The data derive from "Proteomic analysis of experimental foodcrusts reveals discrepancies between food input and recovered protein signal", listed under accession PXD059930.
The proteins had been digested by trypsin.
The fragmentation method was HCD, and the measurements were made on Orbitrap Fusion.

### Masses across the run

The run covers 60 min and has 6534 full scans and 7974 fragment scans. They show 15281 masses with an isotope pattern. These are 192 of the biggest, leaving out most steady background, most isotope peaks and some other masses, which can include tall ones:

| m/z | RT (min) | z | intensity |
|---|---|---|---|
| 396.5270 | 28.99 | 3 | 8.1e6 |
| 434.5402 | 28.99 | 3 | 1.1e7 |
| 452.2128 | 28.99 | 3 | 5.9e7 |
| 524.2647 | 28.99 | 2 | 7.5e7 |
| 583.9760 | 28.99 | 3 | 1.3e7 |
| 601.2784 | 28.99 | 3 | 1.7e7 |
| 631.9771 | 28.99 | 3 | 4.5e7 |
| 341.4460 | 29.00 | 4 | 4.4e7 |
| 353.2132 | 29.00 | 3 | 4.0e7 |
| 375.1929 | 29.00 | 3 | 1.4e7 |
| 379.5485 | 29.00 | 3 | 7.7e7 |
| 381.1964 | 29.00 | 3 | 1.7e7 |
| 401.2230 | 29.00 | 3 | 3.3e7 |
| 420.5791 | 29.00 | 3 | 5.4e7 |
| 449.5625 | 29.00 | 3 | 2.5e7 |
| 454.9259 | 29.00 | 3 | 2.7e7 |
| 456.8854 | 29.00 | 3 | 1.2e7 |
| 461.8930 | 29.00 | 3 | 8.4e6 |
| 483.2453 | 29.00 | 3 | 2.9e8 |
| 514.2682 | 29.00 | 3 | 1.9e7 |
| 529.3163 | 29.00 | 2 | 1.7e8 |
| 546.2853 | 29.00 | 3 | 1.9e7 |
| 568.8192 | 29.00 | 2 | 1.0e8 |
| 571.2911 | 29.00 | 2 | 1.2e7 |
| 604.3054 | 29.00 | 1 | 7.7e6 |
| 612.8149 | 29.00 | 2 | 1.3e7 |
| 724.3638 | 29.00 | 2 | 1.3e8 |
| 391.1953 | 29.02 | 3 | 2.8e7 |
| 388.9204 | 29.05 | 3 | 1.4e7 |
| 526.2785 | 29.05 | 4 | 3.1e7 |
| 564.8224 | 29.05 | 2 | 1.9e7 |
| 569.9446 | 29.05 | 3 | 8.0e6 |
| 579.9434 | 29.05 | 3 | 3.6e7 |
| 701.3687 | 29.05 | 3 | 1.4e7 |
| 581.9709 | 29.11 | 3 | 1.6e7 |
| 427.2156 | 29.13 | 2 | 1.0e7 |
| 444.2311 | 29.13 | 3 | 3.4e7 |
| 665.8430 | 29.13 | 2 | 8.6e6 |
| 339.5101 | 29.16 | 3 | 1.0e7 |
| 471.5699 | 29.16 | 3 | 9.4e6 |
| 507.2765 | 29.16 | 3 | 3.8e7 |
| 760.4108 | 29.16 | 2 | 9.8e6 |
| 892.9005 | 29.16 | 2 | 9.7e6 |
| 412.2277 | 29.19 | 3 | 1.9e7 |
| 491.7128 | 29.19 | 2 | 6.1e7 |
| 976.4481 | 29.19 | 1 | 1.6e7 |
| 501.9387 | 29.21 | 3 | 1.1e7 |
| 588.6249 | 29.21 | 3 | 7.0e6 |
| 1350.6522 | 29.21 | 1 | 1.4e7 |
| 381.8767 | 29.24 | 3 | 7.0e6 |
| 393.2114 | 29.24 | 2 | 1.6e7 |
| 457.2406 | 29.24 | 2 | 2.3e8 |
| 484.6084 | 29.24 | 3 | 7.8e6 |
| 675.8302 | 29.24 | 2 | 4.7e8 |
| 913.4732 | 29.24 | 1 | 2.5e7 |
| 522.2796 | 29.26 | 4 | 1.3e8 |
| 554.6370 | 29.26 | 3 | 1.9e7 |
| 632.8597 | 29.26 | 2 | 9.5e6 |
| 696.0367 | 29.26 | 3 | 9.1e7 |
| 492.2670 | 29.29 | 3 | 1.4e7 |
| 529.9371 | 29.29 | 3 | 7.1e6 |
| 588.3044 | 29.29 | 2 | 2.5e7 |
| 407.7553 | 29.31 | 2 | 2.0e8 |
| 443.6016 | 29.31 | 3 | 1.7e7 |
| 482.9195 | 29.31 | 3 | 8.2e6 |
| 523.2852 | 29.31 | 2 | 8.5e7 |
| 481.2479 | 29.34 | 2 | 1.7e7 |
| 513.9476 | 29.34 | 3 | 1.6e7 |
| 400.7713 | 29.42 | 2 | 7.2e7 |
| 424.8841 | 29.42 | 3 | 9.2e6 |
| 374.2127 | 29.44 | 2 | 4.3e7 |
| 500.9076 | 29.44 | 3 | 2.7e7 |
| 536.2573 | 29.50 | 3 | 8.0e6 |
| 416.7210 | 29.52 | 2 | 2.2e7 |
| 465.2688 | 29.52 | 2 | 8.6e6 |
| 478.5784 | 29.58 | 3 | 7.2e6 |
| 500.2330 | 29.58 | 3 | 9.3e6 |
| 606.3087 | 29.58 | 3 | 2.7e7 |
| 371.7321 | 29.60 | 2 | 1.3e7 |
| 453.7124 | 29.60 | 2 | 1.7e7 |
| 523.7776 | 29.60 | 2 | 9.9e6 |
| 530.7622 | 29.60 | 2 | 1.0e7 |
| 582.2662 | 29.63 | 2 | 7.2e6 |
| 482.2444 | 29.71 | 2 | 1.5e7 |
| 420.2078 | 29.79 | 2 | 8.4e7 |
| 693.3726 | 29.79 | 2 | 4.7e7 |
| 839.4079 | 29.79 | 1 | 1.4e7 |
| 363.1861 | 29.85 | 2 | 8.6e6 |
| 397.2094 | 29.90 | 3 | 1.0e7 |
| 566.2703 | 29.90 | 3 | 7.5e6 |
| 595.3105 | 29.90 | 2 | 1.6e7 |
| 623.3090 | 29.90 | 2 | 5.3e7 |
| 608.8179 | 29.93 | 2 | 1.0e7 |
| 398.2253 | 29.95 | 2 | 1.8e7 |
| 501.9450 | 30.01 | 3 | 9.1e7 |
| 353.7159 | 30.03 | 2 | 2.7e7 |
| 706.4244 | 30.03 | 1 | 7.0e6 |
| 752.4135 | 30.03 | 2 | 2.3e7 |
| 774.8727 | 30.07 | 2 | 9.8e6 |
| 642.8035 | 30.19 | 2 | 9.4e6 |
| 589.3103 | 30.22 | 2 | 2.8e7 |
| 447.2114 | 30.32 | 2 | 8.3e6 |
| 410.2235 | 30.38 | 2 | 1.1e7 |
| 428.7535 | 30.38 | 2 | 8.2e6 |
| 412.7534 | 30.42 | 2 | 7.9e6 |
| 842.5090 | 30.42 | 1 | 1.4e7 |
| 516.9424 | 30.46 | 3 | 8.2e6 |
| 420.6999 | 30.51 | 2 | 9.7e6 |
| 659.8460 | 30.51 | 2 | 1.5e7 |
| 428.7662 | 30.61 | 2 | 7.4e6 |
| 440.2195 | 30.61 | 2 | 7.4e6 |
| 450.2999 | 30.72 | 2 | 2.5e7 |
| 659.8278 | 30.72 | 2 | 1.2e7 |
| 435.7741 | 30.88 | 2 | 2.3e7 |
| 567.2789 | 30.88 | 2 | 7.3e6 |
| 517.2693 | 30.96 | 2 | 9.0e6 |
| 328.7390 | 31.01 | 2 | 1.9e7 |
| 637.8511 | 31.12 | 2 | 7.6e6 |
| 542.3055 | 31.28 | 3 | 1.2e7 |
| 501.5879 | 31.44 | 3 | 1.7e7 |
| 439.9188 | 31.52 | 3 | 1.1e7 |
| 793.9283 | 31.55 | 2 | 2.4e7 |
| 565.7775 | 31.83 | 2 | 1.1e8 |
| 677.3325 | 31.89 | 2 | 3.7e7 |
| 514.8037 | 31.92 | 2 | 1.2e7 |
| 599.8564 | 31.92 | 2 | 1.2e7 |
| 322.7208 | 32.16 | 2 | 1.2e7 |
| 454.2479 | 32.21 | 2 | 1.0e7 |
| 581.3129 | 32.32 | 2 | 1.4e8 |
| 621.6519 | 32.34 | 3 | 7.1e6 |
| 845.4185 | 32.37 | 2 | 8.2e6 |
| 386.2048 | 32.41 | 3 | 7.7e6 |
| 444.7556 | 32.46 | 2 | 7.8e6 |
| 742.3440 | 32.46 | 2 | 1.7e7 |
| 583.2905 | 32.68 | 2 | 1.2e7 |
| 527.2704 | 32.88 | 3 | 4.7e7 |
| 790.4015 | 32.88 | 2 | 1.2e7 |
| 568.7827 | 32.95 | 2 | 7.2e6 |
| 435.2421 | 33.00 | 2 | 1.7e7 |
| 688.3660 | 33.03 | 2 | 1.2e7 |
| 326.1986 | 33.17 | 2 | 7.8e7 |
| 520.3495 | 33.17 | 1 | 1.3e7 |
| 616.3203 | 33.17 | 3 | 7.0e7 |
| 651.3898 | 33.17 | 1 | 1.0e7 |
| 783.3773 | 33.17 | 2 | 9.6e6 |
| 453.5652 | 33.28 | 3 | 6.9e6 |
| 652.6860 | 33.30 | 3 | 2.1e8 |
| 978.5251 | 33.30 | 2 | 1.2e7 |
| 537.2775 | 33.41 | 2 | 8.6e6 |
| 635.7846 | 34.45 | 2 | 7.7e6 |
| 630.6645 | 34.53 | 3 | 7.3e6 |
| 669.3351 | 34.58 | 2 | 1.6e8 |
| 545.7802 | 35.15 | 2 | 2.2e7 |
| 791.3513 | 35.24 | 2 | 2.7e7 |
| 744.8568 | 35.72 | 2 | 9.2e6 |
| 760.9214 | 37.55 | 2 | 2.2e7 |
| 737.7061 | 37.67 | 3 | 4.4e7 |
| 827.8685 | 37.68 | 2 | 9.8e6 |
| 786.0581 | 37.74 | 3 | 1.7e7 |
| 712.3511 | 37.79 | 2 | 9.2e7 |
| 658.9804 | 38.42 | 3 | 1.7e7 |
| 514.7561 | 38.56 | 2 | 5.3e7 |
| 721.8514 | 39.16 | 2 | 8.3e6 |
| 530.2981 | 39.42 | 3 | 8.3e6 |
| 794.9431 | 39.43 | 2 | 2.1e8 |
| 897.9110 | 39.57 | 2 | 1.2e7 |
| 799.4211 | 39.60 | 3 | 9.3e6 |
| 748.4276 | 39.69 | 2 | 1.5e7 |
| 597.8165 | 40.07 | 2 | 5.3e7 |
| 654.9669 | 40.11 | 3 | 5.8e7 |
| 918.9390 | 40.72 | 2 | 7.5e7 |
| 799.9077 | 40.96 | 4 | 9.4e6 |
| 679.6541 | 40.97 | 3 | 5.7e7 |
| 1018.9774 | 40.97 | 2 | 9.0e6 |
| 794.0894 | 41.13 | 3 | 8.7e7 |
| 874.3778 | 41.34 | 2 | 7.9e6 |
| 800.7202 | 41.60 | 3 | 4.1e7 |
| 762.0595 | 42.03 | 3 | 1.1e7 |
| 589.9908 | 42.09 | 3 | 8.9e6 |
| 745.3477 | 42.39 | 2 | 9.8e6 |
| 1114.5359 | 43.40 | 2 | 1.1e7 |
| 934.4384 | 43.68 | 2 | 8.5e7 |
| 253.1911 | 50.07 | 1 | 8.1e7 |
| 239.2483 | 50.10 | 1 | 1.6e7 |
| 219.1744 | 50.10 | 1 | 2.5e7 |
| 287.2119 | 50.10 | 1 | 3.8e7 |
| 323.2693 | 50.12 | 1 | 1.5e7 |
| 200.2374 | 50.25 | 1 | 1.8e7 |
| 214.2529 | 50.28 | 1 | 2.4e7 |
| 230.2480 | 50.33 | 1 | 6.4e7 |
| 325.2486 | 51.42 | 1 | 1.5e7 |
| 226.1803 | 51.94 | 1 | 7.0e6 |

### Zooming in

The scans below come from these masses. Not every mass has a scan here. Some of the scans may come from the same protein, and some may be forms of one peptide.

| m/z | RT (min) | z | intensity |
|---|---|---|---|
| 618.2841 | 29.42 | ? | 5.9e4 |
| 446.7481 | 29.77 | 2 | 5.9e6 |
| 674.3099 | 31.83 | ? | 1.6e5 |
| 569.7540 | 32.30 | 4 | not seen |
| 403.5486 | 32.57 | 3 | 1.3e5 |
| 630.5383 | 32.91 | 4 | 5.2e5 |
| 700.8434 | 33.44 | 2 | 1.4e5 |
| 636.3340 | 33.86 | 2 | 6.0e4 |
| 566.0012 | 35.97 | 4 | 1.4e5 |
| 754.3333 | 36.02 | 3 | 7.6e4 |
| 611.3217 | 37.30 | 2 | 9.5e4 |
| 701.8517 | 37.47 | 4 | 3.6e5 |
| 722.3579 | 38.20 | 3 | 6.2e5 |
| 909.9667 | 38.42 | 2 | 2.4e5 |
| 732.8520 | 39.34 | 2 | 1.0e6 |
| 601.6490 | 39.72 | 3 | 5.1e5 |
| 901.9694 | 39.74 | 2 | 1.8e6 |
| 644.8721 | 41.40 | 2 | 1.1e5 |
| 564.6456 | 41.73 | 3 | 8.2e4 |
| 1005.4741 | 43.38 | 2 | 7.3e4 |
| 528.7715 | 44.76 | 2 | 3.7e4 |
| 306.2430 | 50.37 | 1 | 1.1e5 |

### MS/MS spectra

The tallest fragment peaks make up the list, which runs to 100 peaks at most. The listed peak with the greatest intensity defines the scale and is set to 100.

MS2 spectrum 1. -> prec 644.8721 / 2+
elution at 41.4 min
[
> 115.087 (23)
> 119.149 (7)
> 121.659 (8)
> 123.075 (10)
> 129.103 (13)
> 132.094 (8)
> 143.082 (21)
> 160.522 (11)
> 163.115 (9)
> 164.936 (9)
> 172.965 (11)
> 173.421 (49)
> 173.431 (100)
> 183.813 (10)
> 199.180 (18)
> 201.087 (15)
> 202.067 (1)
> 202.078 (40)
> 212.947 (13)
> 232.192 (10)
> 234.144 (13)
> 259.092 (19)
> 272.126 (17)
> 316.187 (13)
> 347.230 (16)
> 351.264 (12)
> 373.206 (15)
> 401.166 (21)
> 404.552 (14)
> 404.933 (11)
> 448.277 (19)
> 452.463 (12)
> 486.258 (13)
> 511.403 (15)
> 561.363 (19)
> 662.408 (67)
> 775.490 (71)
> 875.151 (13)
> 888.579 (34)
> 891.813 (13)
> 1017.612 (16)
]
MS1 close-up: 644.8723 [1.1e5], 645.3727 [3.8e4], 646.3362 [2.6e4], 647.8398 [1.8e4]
Leading candidate: AAEELLTLTLSK 99%
Protein: Enigma LIM domain protein-like (pdlim7, B5DGH1, Salmo salar)
Ion assignments:
775.490 → y7
662.408 → y6
888.579 → y8
115.087 → a2
143.082 → b2
401.166 → b4
448.277 → y4
561.363 → y5
259.092 → internal EE
272.126 → b3
1017.612 → y9
347.230 → y3
201.087 → internal AE
129.103 → y1-H2O
234.144 → y2
316.187 → internal TLT

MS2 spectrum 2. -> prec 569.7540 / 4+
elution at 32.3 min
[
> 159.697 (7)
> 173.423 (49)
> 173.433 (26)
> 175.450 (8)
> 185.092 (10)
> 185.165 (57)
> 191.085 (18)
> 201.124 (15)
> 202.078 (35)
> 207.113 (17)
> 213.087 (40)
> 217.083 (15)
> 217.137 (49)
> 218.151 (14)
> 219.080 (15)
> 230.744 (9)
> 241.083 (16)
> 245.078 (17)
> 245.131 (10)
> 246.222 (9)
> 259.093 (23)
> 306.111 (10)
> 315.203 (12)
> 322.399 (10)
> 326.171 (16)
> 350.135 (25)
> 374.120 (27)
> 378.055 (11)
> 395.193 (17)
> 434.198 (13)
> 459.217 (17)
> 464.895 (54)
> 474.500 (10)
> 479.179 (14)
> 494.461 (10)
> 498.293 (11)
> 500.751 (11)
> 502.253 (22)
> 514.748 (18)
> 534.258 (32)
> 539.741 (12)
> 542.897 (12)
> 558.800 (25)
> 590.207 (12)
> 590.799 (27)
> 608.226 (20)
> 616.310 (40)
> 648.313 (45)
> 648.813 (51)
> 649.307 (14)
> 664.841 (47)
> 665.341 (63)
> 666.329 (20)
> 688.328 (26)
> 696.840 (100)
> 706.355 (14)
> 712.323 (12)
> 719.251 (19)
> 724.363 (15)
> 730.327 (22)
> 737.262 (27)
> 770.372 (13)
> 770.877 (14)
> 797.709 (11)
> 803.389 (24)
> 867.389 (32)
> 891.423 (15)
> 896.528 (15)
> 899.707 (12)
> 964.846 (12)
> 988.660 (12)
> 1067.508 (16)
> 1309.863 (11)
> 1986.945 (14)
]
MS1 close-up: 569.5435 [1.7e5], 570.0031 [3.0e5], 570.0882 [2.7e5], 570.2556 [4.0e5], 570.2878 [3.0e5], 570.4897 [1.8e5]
Leading candidate: FSDEEEFPDLSLHNNHM(ox)AK 99%
Protein: creatine kinase (ckm1, B5DGN9, Salmo salar)
Ion assignments:
696.840 → y12++
665.341 → y12-CH4SO++ iso1
464.895 → y12+++
648.813 → y11++ iso1
664.841 → y12-CH4SO++
648.313 → y11++
616.310 → y11-CH4SO++
534.258 → y9++
867.389 → y7
737.262 → b6
374.120 → internal DEE
590.799 → y10++
688.328 → y12-NH3++
558.800 → y10-CH4SO++
350.135 → b3
803.389 → y7-CH4SO
730.327 → y6
608.226 → b5
666.329 → y6-CH4SO
719.251 → b6-H2O
207.113 → a2
1067.508 → y9
326.171 → internal PDL
201.124 → y2-NH3
218.151 → y2
770.877 → y13++ iso1
479.179 → b4
434.198 → y7++
770.372 → y13++
590.207 → b5-H2O

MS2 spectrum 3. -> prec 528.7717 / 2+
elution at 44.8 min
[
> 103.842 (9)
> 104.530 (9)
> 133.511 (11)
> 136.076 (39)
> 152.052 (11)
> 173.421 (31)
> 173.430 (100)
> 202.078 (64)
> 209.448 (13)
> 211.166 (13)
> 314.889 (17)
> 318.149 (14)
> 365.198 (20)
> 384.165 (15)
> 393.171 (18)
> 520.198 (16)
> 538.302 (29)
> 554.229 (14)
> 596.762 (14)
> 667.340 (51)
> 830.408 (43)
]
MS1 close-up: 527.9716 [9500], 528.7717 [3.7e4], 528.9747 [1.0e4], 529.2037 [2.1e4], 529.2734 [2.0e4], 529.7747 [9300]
Leading candidate: (ac)-ALYEYVTR 90%
Protein: Ethanolaminephosphotransferase 1 isoform X1 (selenoi, A0ABM3CY06, Salmo salar)
Ion assignments:
667.340 → y5
830.408 → y6
136.076 → Y immonium
538.302 → y4

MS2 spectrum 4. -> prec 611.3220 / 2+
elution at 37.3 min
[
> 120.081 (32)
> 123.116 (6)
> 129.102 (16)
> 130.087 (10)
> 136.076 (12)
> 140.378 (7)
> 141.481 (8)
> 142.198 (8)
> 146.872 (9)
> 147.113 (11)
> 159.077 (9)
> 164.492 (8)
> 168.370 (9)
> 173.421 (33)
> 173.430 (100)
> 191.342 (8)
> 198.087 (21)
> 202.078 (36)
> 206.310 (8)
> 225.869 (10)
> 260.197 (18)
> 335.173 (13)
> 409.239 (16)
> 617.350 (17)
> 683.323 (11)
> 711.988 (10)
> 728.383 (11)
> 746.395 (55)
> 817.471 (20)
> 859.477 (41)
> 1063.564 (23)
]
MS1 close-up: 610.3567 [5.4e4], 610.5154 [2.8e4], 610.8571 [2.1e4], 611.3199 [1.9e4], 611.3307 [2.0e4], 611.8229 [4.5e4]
Leading candidate: ASGFIEVEELK 99%
Protein: Parvalbumin (pvalb1, E0WD98, Salmo salar)
Ion assignments:
746.395 → y6
859.477 → y7
120.081 → F immonium
1063.564 → y9
198.087 → b3-H2O
260.197 → y2
617.350 → y5
129.102 → y1-H2O
728.383 → y6-H2O
147.113 → y1
130.087 → y1-NH3
159.077 → b2

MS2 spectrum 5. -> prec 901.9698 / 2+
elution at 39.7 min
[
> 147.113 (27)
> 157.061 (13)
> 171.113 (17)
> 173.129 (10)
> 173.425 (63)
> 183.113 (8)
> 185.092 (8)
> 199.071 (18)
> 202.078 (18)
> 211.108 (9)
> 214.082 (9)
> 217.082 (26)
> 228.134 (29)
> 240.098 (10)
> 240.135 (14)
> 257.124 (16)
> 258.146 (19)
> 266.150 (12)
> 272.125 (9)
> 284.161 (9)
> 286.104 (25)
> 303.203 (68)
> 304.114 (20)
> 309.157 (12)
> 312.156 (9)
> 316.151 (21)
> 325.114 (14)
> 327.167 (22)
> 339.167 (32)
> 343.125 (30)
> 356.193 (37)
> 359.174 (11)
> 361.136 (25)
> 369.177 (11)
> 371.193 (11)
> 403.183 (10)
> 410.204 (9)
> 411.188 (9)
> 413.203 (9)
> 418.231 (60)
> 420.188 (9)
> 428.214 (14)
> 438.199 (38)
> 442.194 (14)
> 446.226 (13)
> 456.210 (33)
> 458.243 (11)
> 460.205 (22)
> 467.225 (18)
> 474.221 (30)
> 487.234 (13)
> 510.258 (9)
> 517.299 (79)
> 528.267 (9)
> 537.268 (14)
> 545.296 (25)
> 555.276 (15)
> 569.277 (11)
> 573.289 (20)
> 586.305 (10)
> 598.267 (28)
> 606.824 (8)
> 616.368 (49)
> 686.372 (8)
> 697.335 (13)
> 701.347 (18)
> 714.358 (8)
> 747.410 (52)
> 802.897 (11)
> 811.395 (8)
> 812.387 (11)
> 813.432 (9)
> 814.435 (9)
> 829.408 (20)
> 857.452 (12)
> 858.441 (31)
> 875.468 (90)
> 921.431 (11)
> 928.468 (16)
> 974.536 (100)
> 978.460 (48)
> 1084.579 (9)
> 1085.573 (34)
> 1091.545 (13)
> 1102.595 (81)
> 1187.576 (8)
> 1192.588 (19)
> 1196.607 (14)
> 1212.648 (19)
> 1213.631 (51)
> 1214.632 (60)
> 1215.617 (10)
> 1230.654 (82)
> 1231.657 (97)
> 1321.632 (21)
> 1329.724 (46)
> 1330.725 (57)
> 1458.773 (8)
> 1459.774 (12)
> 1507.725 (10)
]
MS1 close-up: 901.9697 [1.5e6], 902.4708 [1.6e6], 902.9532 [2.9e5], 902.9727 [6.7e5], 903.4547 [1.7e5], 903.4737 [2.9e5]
Leading candidate: LGSSEVQQVQMVVDGVK 99%
Protein: creatine kinase (ckm1, B5DGN9, Salmo salar)
Ion assignments:
974.536 → y9
1231.657 → y11 iso1
875.468 → y8
1230.654 → y11
1102.595 → y10
517.299 → y5
303.203 → y3
418.231 → y4
1214.632 → y11-NH3 iso1
1330.725 → y12 iso1
747.410 → y7
1213.631 → y11-NH3
616.368 → y6
1329.724 → y12
356.193 → internal VQQ
1085.573 → y10-NH3
456.210 → b5-H2O
858.441 → y8-NH3
474.221 → b5
228.134 → internal VQ
147.113 → y1
217.082 → internal SE
361.136 → internal GSSE
545.296 → a6
286.104 → internal SSE-H2O
327.167 → b4-H2O
316.151 → internal SEV
829.408 → b8
304.114 → internal SSE
573.289 → b6
258.146 → b3
1212.648 → y11-H2O
199.071 → internal SE-H2O
701.347 → b7
171.113 → b2
257.124 → internal QQ
928.468 → b9
555.276 → b6-H2O
240.135 → b3-H2O
446.226 → a5
487.234 → internal QVQM
1459.774 → y13 iso1
857.452 → y8-H2O
458.243 → internal VQMV
371.193 → internal VVDG
359.174 → internal VQM
812.387 → b8-NH3
403.183 → internal SSEV
272.125 → internal VDG
1084.579 → y10-H2O
1458.773 → y13
606.824 → y11-H2O++
811.395 → b8-H2O
1187.576 → b11

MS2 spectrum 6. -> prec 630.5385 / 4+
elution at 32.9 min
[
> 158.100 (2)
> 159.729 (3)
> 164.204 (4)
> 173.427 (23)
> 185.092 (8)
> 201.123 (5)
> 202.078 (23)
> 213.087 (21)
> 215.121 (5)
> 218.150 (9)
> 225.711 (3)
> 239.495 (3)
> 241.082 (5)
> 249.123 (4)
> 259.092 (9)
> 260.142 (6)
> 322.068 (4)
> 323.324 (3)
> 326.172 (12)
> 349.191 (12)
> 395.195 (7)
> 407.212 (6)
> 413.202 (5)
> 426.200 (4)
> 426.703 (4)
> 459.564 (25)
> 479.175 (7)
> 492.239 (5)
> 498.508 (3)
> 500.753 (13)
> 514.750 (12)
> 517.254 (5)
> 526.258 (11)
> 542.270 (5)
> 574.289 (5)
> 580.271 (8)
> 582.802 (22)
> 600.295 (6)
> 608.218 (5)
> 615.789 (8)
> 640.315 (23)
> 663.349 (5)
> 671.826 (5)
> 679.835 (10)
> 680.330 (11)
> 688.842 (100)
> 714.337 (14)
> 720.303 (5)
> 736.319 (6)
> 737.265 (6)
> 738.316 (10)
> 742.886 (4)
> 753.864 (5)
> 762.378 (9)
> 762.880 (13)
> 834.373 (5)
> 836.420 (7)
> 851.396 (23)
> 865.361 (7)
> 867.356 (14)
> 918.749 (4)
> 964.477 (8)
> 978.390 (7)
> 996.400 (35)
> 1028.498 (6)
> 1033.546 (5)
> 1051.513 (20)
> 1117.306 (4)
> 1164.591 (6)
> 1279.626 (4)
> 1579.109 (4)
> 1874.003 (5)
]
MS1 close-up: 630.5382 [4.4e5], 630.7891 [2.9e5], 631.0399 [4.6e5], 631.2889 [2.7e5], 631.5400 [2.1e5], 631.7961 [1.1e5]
Leading candidate: MKFSDEEEFPDLSLHNNHMAK 99%
Protein: creatine kinase (ckm1, B5DGN9, Salmo salar)
Ion assignments:
688.842 → y12++
996.400 → b8
459.564 → y12+++
640.315 → y11++
851.396 → y7
582.802 → y10++
213.087 → internal PD
1051.513 → y9
714.337 → y6
867.356 → b7
762.880 → y13++ iso1
349.191 → y3
326.172 → internal PDL
680.330 → y12-NH3++
526.258 → y9++
679.835 → y12-H2O++
738.316 → b6
762.378 → y13++
218.150 → y2
259.092 → internal EE
964.477 → y8
185.092 → internal PD-CO
479.175 → internal FSDE
978.390 → b8-H2O
260.142 → b2
407.212 → b3
600.295 → y5
1164.591 → y10
201.123 → y2-NH3
241.082 → internal EE-H2O
574.289 → y10-NH3++
834.373 → y7-NH3
720.303 → b6-H2O
413.202 → internal PDLS
753.864 → y13-NH3++
663.349 → internal PDLSLH
517.254 → y9-H2O++
1279.626 → y11
426.703 → y7++ iso1
426.200 → y7++

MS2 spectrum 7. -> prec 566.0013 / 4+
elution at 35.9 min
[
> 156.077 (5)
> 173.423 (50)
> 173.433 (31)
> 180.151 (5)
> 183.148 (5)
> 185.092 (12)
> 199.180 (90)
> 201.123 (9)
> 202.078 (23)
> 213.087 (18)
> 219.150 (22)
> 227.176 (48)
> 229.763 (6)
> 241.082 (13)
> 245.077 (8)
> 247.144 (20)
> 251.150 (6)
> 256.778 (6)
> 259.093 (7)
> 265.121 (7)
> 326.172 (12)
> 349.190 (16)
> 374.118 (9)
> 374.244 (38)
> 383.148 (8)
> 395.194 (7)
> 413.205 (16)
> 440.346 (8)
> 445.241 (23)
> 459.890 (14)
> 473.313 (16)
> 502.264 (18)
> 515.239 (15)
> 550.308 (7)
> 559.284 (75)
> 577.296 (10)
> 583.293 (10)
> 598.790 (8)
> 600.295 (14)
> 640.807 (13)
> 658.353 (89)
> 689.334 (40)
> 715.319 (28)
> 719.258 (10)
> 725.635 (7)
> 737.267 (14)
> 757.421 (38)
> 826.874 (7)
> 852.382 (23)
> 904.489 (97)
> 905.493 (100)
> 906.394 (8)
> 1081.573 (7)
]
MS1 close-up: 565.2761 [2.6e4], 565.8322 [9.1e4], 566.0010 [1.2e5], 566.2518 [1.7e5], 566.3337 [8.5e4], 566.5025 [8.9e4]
Relative to scan 2, the neutral mass is about 15.01 Da lighter. Recurring here: that scan's b6. Moved by the same mass, divided by the ion's charge: that scan's y6 to 715.319, y7 to 852.382, y10++ to 583.293, y11++ to 640.807, y12++ to 689.334.
Leading candidate: FSDEEEFPDLSLHN(deam)NHMAK 85%
Protein: creatine kinase (ckm1, B5DGN9, Salmo salar)
Ion assignments:
689.334 → y12++
715.319 → y6
852.382 → y7
349.190 → y3
459.890 → y12+++
737.267 → b6
600.295 → y5
640.807 → y11++
583.293 → y10++
719.258 → b6-H2O
201.123 → y2-NH3

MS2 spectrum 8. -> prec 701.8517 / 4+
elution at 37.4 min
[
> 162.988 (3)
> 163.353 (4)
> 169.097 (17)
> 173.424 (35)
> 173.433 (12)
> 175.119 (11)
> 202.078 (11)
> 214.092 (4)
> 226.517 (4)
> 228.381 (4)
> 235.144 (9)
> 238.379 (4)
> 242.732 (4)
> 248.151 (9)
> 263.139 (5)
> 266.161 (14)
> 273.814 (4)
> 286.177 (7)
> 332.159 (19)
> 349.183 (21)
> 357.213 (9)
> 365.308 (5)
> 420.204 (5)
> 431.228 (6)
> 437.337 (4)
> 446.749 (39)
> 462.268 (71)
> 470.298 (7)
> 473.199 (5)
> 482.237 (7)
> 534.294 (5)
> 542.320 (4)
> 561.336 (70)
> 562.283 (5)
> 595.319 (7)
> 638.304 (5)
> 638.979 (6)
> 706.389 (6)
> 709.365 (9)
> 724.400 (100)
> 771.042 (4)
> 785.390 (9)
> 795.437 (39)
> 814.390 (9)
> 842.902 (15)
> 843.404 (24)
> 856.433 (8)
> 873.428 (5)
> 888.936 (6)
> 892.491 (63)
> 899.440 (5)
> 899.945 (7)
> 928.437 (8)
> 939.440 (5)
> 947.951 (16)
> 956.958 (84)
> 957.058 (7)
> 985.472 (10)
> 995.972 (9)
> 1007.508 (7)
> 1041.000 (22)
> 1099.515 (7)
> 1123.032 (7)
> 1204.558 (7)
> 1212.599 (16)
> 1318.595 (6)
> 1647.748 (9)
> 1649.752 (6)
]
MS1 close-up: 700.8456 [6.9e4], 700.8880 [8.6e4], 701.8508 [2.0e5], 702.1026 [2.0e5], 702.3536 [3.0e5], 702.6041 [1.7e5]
Leading candidate: HKTDLNFENLKGGDDLDPAYVLSSR 99%
Protein: creatine kinase (ckm1, B5DGN9, Salmo salar)
Ion assignments:
724.400 → y6
956.958 → b17++
462.268 → y4
561.336 → y5
892.491 → y8
795.437 → y7
446.749 → y8++
843.404 → b15++ iso1
1041.000 → b19++
349.183 → y3
332.159 → y3-NH3
169.097 → internal PA
1212.599 → b10
947.951 → b17-H2O++
842.902 → b15++
266.161 → b2
175.119 → y1
985.472 → b8
785.390 → b14++
235.144 → internal YV-CO
709.365 → b6
248.151 → b2-H2O
856.433 → b7
1099.515 → b9
1007.508 → y9
899.945 → b16++ iso1
482.237 → b4
595.319 → b5
431.228 → internal PAYV
706.389 → y6-H2O
899.440 → b16++
263.139 → internal YV
420.204 → b7-NH3++
638.304 → b17+++

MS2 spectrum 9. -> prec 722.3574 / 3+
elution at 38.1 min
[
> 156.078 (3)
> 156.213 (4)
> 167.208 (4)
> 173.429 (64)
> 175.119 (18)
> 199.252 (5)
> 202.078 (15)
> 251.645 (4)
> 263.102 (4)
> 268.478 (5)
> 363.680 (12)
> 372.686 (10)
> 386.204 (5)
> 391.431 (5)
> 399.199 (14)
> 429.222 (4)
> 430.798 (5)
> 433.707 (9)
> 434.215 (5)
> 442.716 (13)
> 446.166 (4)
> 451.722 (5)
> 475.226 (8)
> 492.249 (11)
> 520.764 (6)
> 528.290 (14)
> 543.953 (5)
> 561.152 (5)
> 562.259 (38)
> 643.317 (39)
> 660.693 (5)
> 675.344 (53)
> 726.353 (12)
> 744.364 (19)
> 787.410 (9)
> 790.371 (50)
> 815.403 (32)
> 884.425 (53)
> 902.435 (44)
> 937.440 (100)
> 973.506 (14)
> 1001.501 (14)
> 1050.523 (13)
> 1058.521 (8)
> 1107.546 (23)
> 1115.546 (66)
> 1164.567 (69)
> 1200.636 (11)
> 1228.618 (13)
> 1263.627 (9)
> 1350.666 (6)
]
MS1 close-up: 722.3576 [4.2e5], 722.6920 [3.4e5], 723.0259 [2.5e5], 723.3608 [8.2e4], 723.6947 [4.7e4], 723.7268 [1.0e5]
Leading candidate: RGTGGVDTASVGGIFDISNADR 99%
Protein: creatine kinase (ckm1, B5DGN9, Salmo salar)
Ion assignments:
937.440 → y8
1164.567 → y11
1115.546 → b13
884.425 → b10-H2O
675.344 → y6
790.371 → y7
902.435 → b10
643.317 → b7
562.259 → y5
815.403 → b9
1107.546 → y10
744.364 → b8
175.119 → y1
1001.501 → b11
973.506 → a11
528.290 → b6
399.199 → b9-H2O++
1050.523 → y9
442.716 → b10-H2O++
726.353 → b8-H2O
363.680 → b8-H2O++
492.249 → b11-H2O++
372.686 → b8++
1263.627 → y12
787.410 → a9
475.226 → y4
1058.521 → b12
1350.666 → y13
520.764 → b12-H2O++
451.722 → b10++
386.204 → internal ISNA
263.102 → internal FD
429.222 → b5

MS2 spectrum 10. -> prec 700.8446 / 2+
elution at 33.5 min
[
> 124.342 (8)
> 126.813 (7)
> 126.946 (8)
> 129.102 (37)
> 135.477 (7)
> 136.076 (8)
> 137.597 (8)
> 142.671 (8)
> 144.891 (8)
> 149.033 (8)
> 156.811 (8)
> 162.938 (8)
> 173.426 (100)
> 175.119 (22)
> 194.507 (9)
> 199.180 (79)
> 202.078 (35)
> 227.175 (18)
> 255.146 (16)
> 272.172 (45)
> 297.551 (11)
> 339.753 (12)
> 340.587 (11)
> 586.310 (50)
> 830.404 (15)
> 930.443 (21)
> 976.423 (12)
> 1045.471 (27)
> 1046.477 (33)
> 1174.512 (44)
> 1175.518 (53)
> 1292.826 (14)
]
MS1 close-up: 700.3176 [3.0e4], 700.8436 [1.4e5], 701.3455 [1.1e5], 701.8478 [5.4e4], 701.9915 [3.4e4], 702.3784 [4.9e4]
Leading candidate: LIEDTQDWQPR 99%
Protein: Enigma LIM domain protein-like (pdlim7, B5DGH1, Salmo salar)
Ion assignments:
199.180 → a2
1175.518 → y9 iso1
586.310 → y4
272.172 → y2
1174.512 → y9
1046.477 → y8 iso1
1045.471 → y8
175.119 → y1
930.443 → y7
227.175 → b2
255.146 → y2-NH3

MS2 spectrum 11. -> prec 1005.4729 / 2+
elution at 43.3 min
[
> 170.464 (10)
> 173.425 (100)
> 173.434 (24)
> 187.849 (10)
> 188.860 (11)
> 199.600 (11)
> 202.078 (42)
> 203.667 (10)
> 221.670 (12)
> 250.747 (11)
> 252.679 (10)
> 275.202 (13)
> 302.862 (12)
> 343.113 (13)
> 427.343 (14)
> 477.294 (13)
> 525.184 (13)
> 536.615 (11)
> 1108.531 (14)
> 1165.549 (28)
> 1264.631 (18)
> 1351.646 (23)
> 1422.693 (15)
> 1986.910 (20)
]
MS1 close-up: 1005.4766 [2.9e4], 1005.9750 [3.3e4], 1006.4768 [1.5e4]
Leading candidate: GTGGVDTASVGGIFDISN(deam)ADR 70%
Protein: creatine kinase (ckm1, B5DGN9, Salmo salar), if the peptide is right
Ion assignments:
1165.549 → y11
1351.646 → y13
1264.631 → y12
1422.693 → y14
1108.531 → y10

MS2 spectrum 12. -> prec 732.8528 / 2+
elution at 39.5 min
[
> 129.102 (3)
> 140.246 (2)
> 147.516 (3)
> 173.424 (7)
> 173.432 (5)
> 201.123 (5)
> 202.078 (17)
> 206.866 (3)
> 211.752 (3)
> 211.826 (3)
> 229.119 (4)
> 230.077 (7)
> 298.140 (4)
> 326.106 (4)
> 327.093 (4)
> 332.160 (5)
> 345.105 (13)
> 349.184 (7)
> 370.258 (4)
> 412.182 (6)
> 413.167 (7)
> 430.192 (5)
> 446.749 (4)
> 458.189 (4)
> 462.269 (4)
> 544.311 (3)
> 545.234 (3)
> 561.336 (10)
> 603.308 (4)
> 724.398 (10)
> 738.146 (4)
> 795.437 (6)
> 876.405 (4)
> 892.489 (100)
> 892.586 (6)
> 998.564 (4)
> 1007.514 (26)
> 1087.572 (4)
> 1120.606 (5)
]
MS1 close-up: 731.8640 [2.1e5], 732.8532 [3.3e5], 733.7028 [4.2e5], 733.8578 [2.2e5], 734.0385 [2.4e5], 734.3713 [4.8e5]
Compared with scan 8, the neutral mass is about 1339.69 Da lighter. Recurring here: that scan's y3, y4, y5, y6, y7, y8, y8++ and y9.
Leading candidate: GGDDLDPAYVLSSR 99%
Protein: creatine kinase (ckm1, B5DGN9, Salmo salar)
Ion assignments:
892.489 → y8
1007.514 → y9
345.105 → b4
561.336 → y5
724.398 → y6
230.077 → b3
349.184 → y3
795.437 → y7
1120.606 → y10
201.123 → internal LS
430.192 → a5
332.160 → y3-NH3
446.749 → y8++
229.119 → internal DL
458.189 → b5
462.269 → y4
327.093 → b4-H2O
544.311 → y5-NH3

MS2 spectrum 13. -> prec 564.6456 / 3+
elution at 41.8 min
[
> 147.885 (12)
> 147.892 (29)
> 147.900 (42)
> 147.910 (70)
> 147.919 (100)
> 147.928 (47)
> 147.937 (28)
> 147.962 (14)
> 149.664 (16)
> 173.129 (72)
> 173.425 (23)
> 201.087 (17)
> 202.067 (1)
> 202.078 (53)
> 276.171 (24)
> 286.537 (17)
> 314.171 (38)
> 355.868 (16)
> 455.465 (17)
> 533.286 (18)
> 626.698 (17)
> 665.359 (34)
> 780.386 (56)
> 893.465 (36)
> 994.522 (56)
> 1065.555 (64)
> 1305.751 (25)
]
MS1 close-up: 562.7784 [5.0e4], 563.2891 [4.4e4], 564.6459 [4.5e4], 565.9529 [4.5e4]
Leading candidate: LSIEALATLDGEFKGK 90%
Protein: creatine kinase (ckm1, B5DGN9, Salmo salar)
Ion assignments:
173.129 → a2
1065.555 → y10
994.522 → y9
780.386 → y7
314.171 → internal IEA
893.465 → y8
665.359 → y6
533.286 → y10++

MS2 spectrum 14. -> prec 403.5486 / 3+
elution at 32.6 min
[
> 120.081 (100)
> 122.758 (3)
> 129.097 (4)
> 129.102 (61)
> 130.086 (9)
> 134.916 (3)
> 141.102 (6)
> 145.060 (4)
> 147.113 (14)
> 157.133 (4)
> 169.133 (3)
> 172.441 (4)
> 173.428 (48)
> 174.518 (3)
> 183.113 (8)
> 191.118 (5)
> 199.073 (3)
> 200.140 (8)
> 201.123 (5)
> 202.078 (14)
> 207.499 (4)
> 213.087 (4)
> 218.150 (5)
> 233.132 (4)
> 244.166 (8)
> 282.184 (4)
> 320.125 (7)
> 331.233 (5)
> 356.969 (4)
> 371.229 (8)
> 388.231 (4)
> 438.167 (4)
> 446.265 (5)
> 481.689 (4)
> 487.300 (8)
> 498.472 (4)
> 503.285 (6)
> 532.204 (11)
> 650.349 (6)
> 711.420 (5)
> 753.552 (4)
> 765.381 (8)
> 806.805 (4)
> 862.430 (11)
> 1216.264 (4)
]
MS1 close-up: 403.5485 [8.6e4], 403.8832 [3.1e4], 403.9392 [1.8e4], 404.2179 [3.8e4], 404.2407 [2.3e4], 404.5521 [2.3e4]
Leading candidate: FAKPDFGDLAK 99%
Protein: PRA1 family protein (PRAF3, B5X775, Salmo salar)
Ion assignments:
120.081 → F immonium
129.102 → y1-H2O
147.113 → y1
532.204 → internal PDFGD
862.430 → y8
130.086 → y1-NH3
765.381 → y7
200.140 → y2-H2O
320.125 → internal DFG
650.349 → y6
503.285 → y5
191.118 → a2
218.150 → y2
331.233 → y3
201.123 → y2-NH3
446.265 → y4

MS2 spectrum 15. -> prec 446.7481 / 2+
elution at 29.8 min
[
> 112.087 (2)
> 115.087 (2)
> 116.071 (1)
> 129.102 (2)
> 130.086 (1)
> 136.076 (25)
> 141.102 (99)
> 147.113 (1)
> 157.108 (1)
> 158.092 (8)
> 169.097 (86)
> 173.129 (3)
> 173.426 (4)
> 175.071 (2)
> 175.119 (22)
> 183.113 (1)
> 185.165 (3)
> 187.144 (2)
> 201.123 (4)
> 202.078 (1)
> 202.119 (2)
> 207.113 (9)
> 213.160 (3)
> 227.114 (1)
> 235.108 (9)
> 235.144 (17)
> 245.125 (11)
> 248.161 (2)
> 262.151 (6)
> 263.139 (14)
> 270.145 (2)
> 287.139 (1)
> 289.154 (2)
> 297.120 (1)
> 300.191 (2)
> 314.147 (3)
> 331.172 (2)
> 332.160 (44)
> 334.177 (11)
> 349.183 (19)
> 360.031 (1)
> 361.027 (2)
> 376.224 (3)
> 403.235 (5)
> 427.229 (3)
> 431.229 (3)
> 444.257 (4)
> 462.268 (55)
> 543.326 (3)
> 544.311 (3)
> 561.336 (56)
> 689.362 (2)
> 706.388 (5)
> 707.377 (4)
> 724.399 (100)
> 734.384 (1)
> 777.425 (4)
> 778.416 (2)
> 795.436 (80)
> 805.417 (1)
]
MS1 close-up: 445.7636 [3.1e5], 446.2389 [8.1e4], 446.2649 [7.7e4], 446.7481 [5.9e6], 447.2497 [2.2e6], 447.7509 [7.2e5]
Against scan 12, the neutral mass is about 572.21 Da lighter. The peaks in common include that scan's y3, y4, y5, y6 and y7.
Leading candidate: PAYVLSSR 99%
Protein: creatine kinase (ckm1, B5DGN9, Salmo salar)
Ion assignments:
724.399 → y6
141.102 → a2
169.097 → b2
795.436 → y7
561.336 → y5
462.268 → y4
332.160 → b3
136.076 → Y immonium
175.119 → y1
349.183 → y3
235.144 → internal YV-CO
263.139 → internal YV
245.125 → y2-NH3
334.177 → internal AYV
235.108 → internal AY
207.113 → internal AY-CO
158.092 → y1-NH3
262.151 → y2
403.235 → a4
706.388 → y6-H2O
444.257 → y4-H2O
707.377 → y6-NH3
777.425 → y7-H2O
201.123 → internal LS
314.147 → b3-H2O
431.229 → b4
543.326 → y5-H2O
376.224 → internal YVL
213.160 → internal VL
173.129 → internal LS-CO
544.311 → b5
185.165 → internal VL-CO
175.071 → internal SS
331.172 → y3-H2O
300.191 → internal VLS
112.087 → R-NH3 immonium
778.416 → y7-NH3
157.108 → y1-H2O
183.113 → internal LS-H2O

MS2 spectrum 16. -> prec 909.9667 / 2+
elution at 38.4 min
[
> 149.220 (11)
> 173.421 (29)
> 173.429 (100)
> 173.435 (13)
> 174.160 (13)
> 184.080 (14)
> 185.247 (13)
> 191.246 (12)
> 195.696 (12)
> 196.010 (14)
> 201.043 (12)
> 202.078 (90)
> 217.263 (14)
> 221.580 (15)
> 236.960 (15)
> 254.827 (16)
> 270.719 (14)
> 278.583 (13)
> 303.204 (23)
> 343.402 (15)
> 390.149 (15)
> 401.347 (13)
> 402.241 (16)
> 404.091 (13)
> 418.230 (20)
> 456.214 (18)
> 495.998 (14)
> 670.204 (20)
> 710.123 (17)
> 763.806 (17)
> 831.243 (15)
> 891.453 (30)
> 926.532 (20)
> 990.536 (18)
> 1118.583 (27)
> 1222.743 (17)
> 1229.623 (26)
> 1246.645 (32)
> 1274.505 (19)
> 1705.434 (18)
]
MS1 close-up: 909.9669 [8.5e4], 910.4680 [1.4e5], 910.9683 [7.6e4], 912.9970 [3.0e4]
Against scan 5, the neutral mass is about 15.99 Da heavier. Recurring here: that scan's y3 and y4. Moved by the same mass: scan 5's y8 to 891.453, y9 to 990.536, y10 to 1118.583, y11 to 1246.645.
Leading candidate: LGSSEVQQVQM(ox)VVDGVK 90%
Protein: creatine kinase (ckm1, B5DGN9, Salmo salar)
Ion assignments:
1246.645 → y11
891.453 → y8
1118.583 → y10
1229.623 → y11-NH3
303.204 → y3
418.230 → y4
926.532 → y9-CH4SO
990.536 → y9
456.214 → b5-H2O

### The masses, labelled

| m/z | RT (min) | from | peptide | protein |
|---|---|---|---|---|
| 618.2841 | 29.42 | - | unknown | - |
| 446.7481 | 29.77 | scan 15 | PAYVLSSR | ckm1 |
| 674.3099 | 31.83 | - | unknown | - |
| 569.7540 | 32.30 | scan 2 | FSDEEEFPDLSLHNNHM(ox)AK | ckm1 |
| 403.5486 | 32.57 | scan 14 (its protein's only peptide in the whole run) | FAKPDFGDLAK | PRAF3 (rests on one peptide) |
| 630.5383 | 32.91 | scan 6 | MKFSDEEEFPDLSLHNNHMAK | ckm1 |
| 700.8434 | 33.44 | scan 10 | LIEDTQDWQPR | pdlim7 |
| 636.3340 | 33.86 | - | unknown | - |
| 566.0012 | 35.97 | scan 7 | FSDEEEFPDLSLHN(deam)NHMAK | ckm1 |
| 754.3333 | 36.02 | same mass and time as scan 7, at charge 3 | FSDEEEFPDLSLHN(deam)NHMAK | ckm1 |
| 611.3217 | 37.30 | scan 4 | ASGFIEVEELK | pvalb1 |
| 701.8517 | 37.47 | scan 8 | HKTDLNFENLKGGDDLDPAYVLSSR | ckm1 |
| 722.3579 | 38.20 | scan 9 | RGTGGVDTASVGGIFDISNADR | ckm1 |
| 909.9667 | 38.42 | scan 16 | LGSSEVQQVQM(ox)VVDGVK | ckm1 |
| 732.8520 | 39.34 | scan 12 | GGDDLDPAYVLSSR | ckm1 |
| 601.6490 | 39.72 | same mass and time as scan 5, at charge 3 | LGSSEVQQVQMVVDGVK | ckm1 |
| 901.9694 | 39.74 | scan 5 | LGSSEVQQVQMVVDGVK | ckm1 |
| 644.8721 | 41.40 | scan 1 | AAEELLTLTLSK | pdlim7 |
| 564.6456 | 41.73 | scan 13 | LSIEALATLDGEFKGK | ckm1 |
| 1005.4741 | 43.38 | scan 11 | GTGGVDTASVGGIFDISN(deam)ADR (uncertain) | ckm1, if the peptide is right |
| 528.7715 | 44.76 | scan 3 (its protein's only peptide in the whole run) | (ac)-ALYEYVTR | selenoi (rests on one peptide) |
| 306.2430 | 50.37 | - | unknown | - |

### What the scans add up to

- Scans 1 and 10: 2 peptides of Enigma LIM domain protein-like (pdlim7, B5DGH1, Salmo salar). These scans cover residues 72-83 and 132-142 of its 206 residues.
- Scans 2, 5, 6, 7, 8, 9, 12, 13, 15 and 16: 8 peptides of creatine kinase (ckm1, B5DGN9, Salmo salar). These scans cover residues 11-31, 105-129, 156-171 and 319-357 of its 380 residues. Scan 11 may belong here too.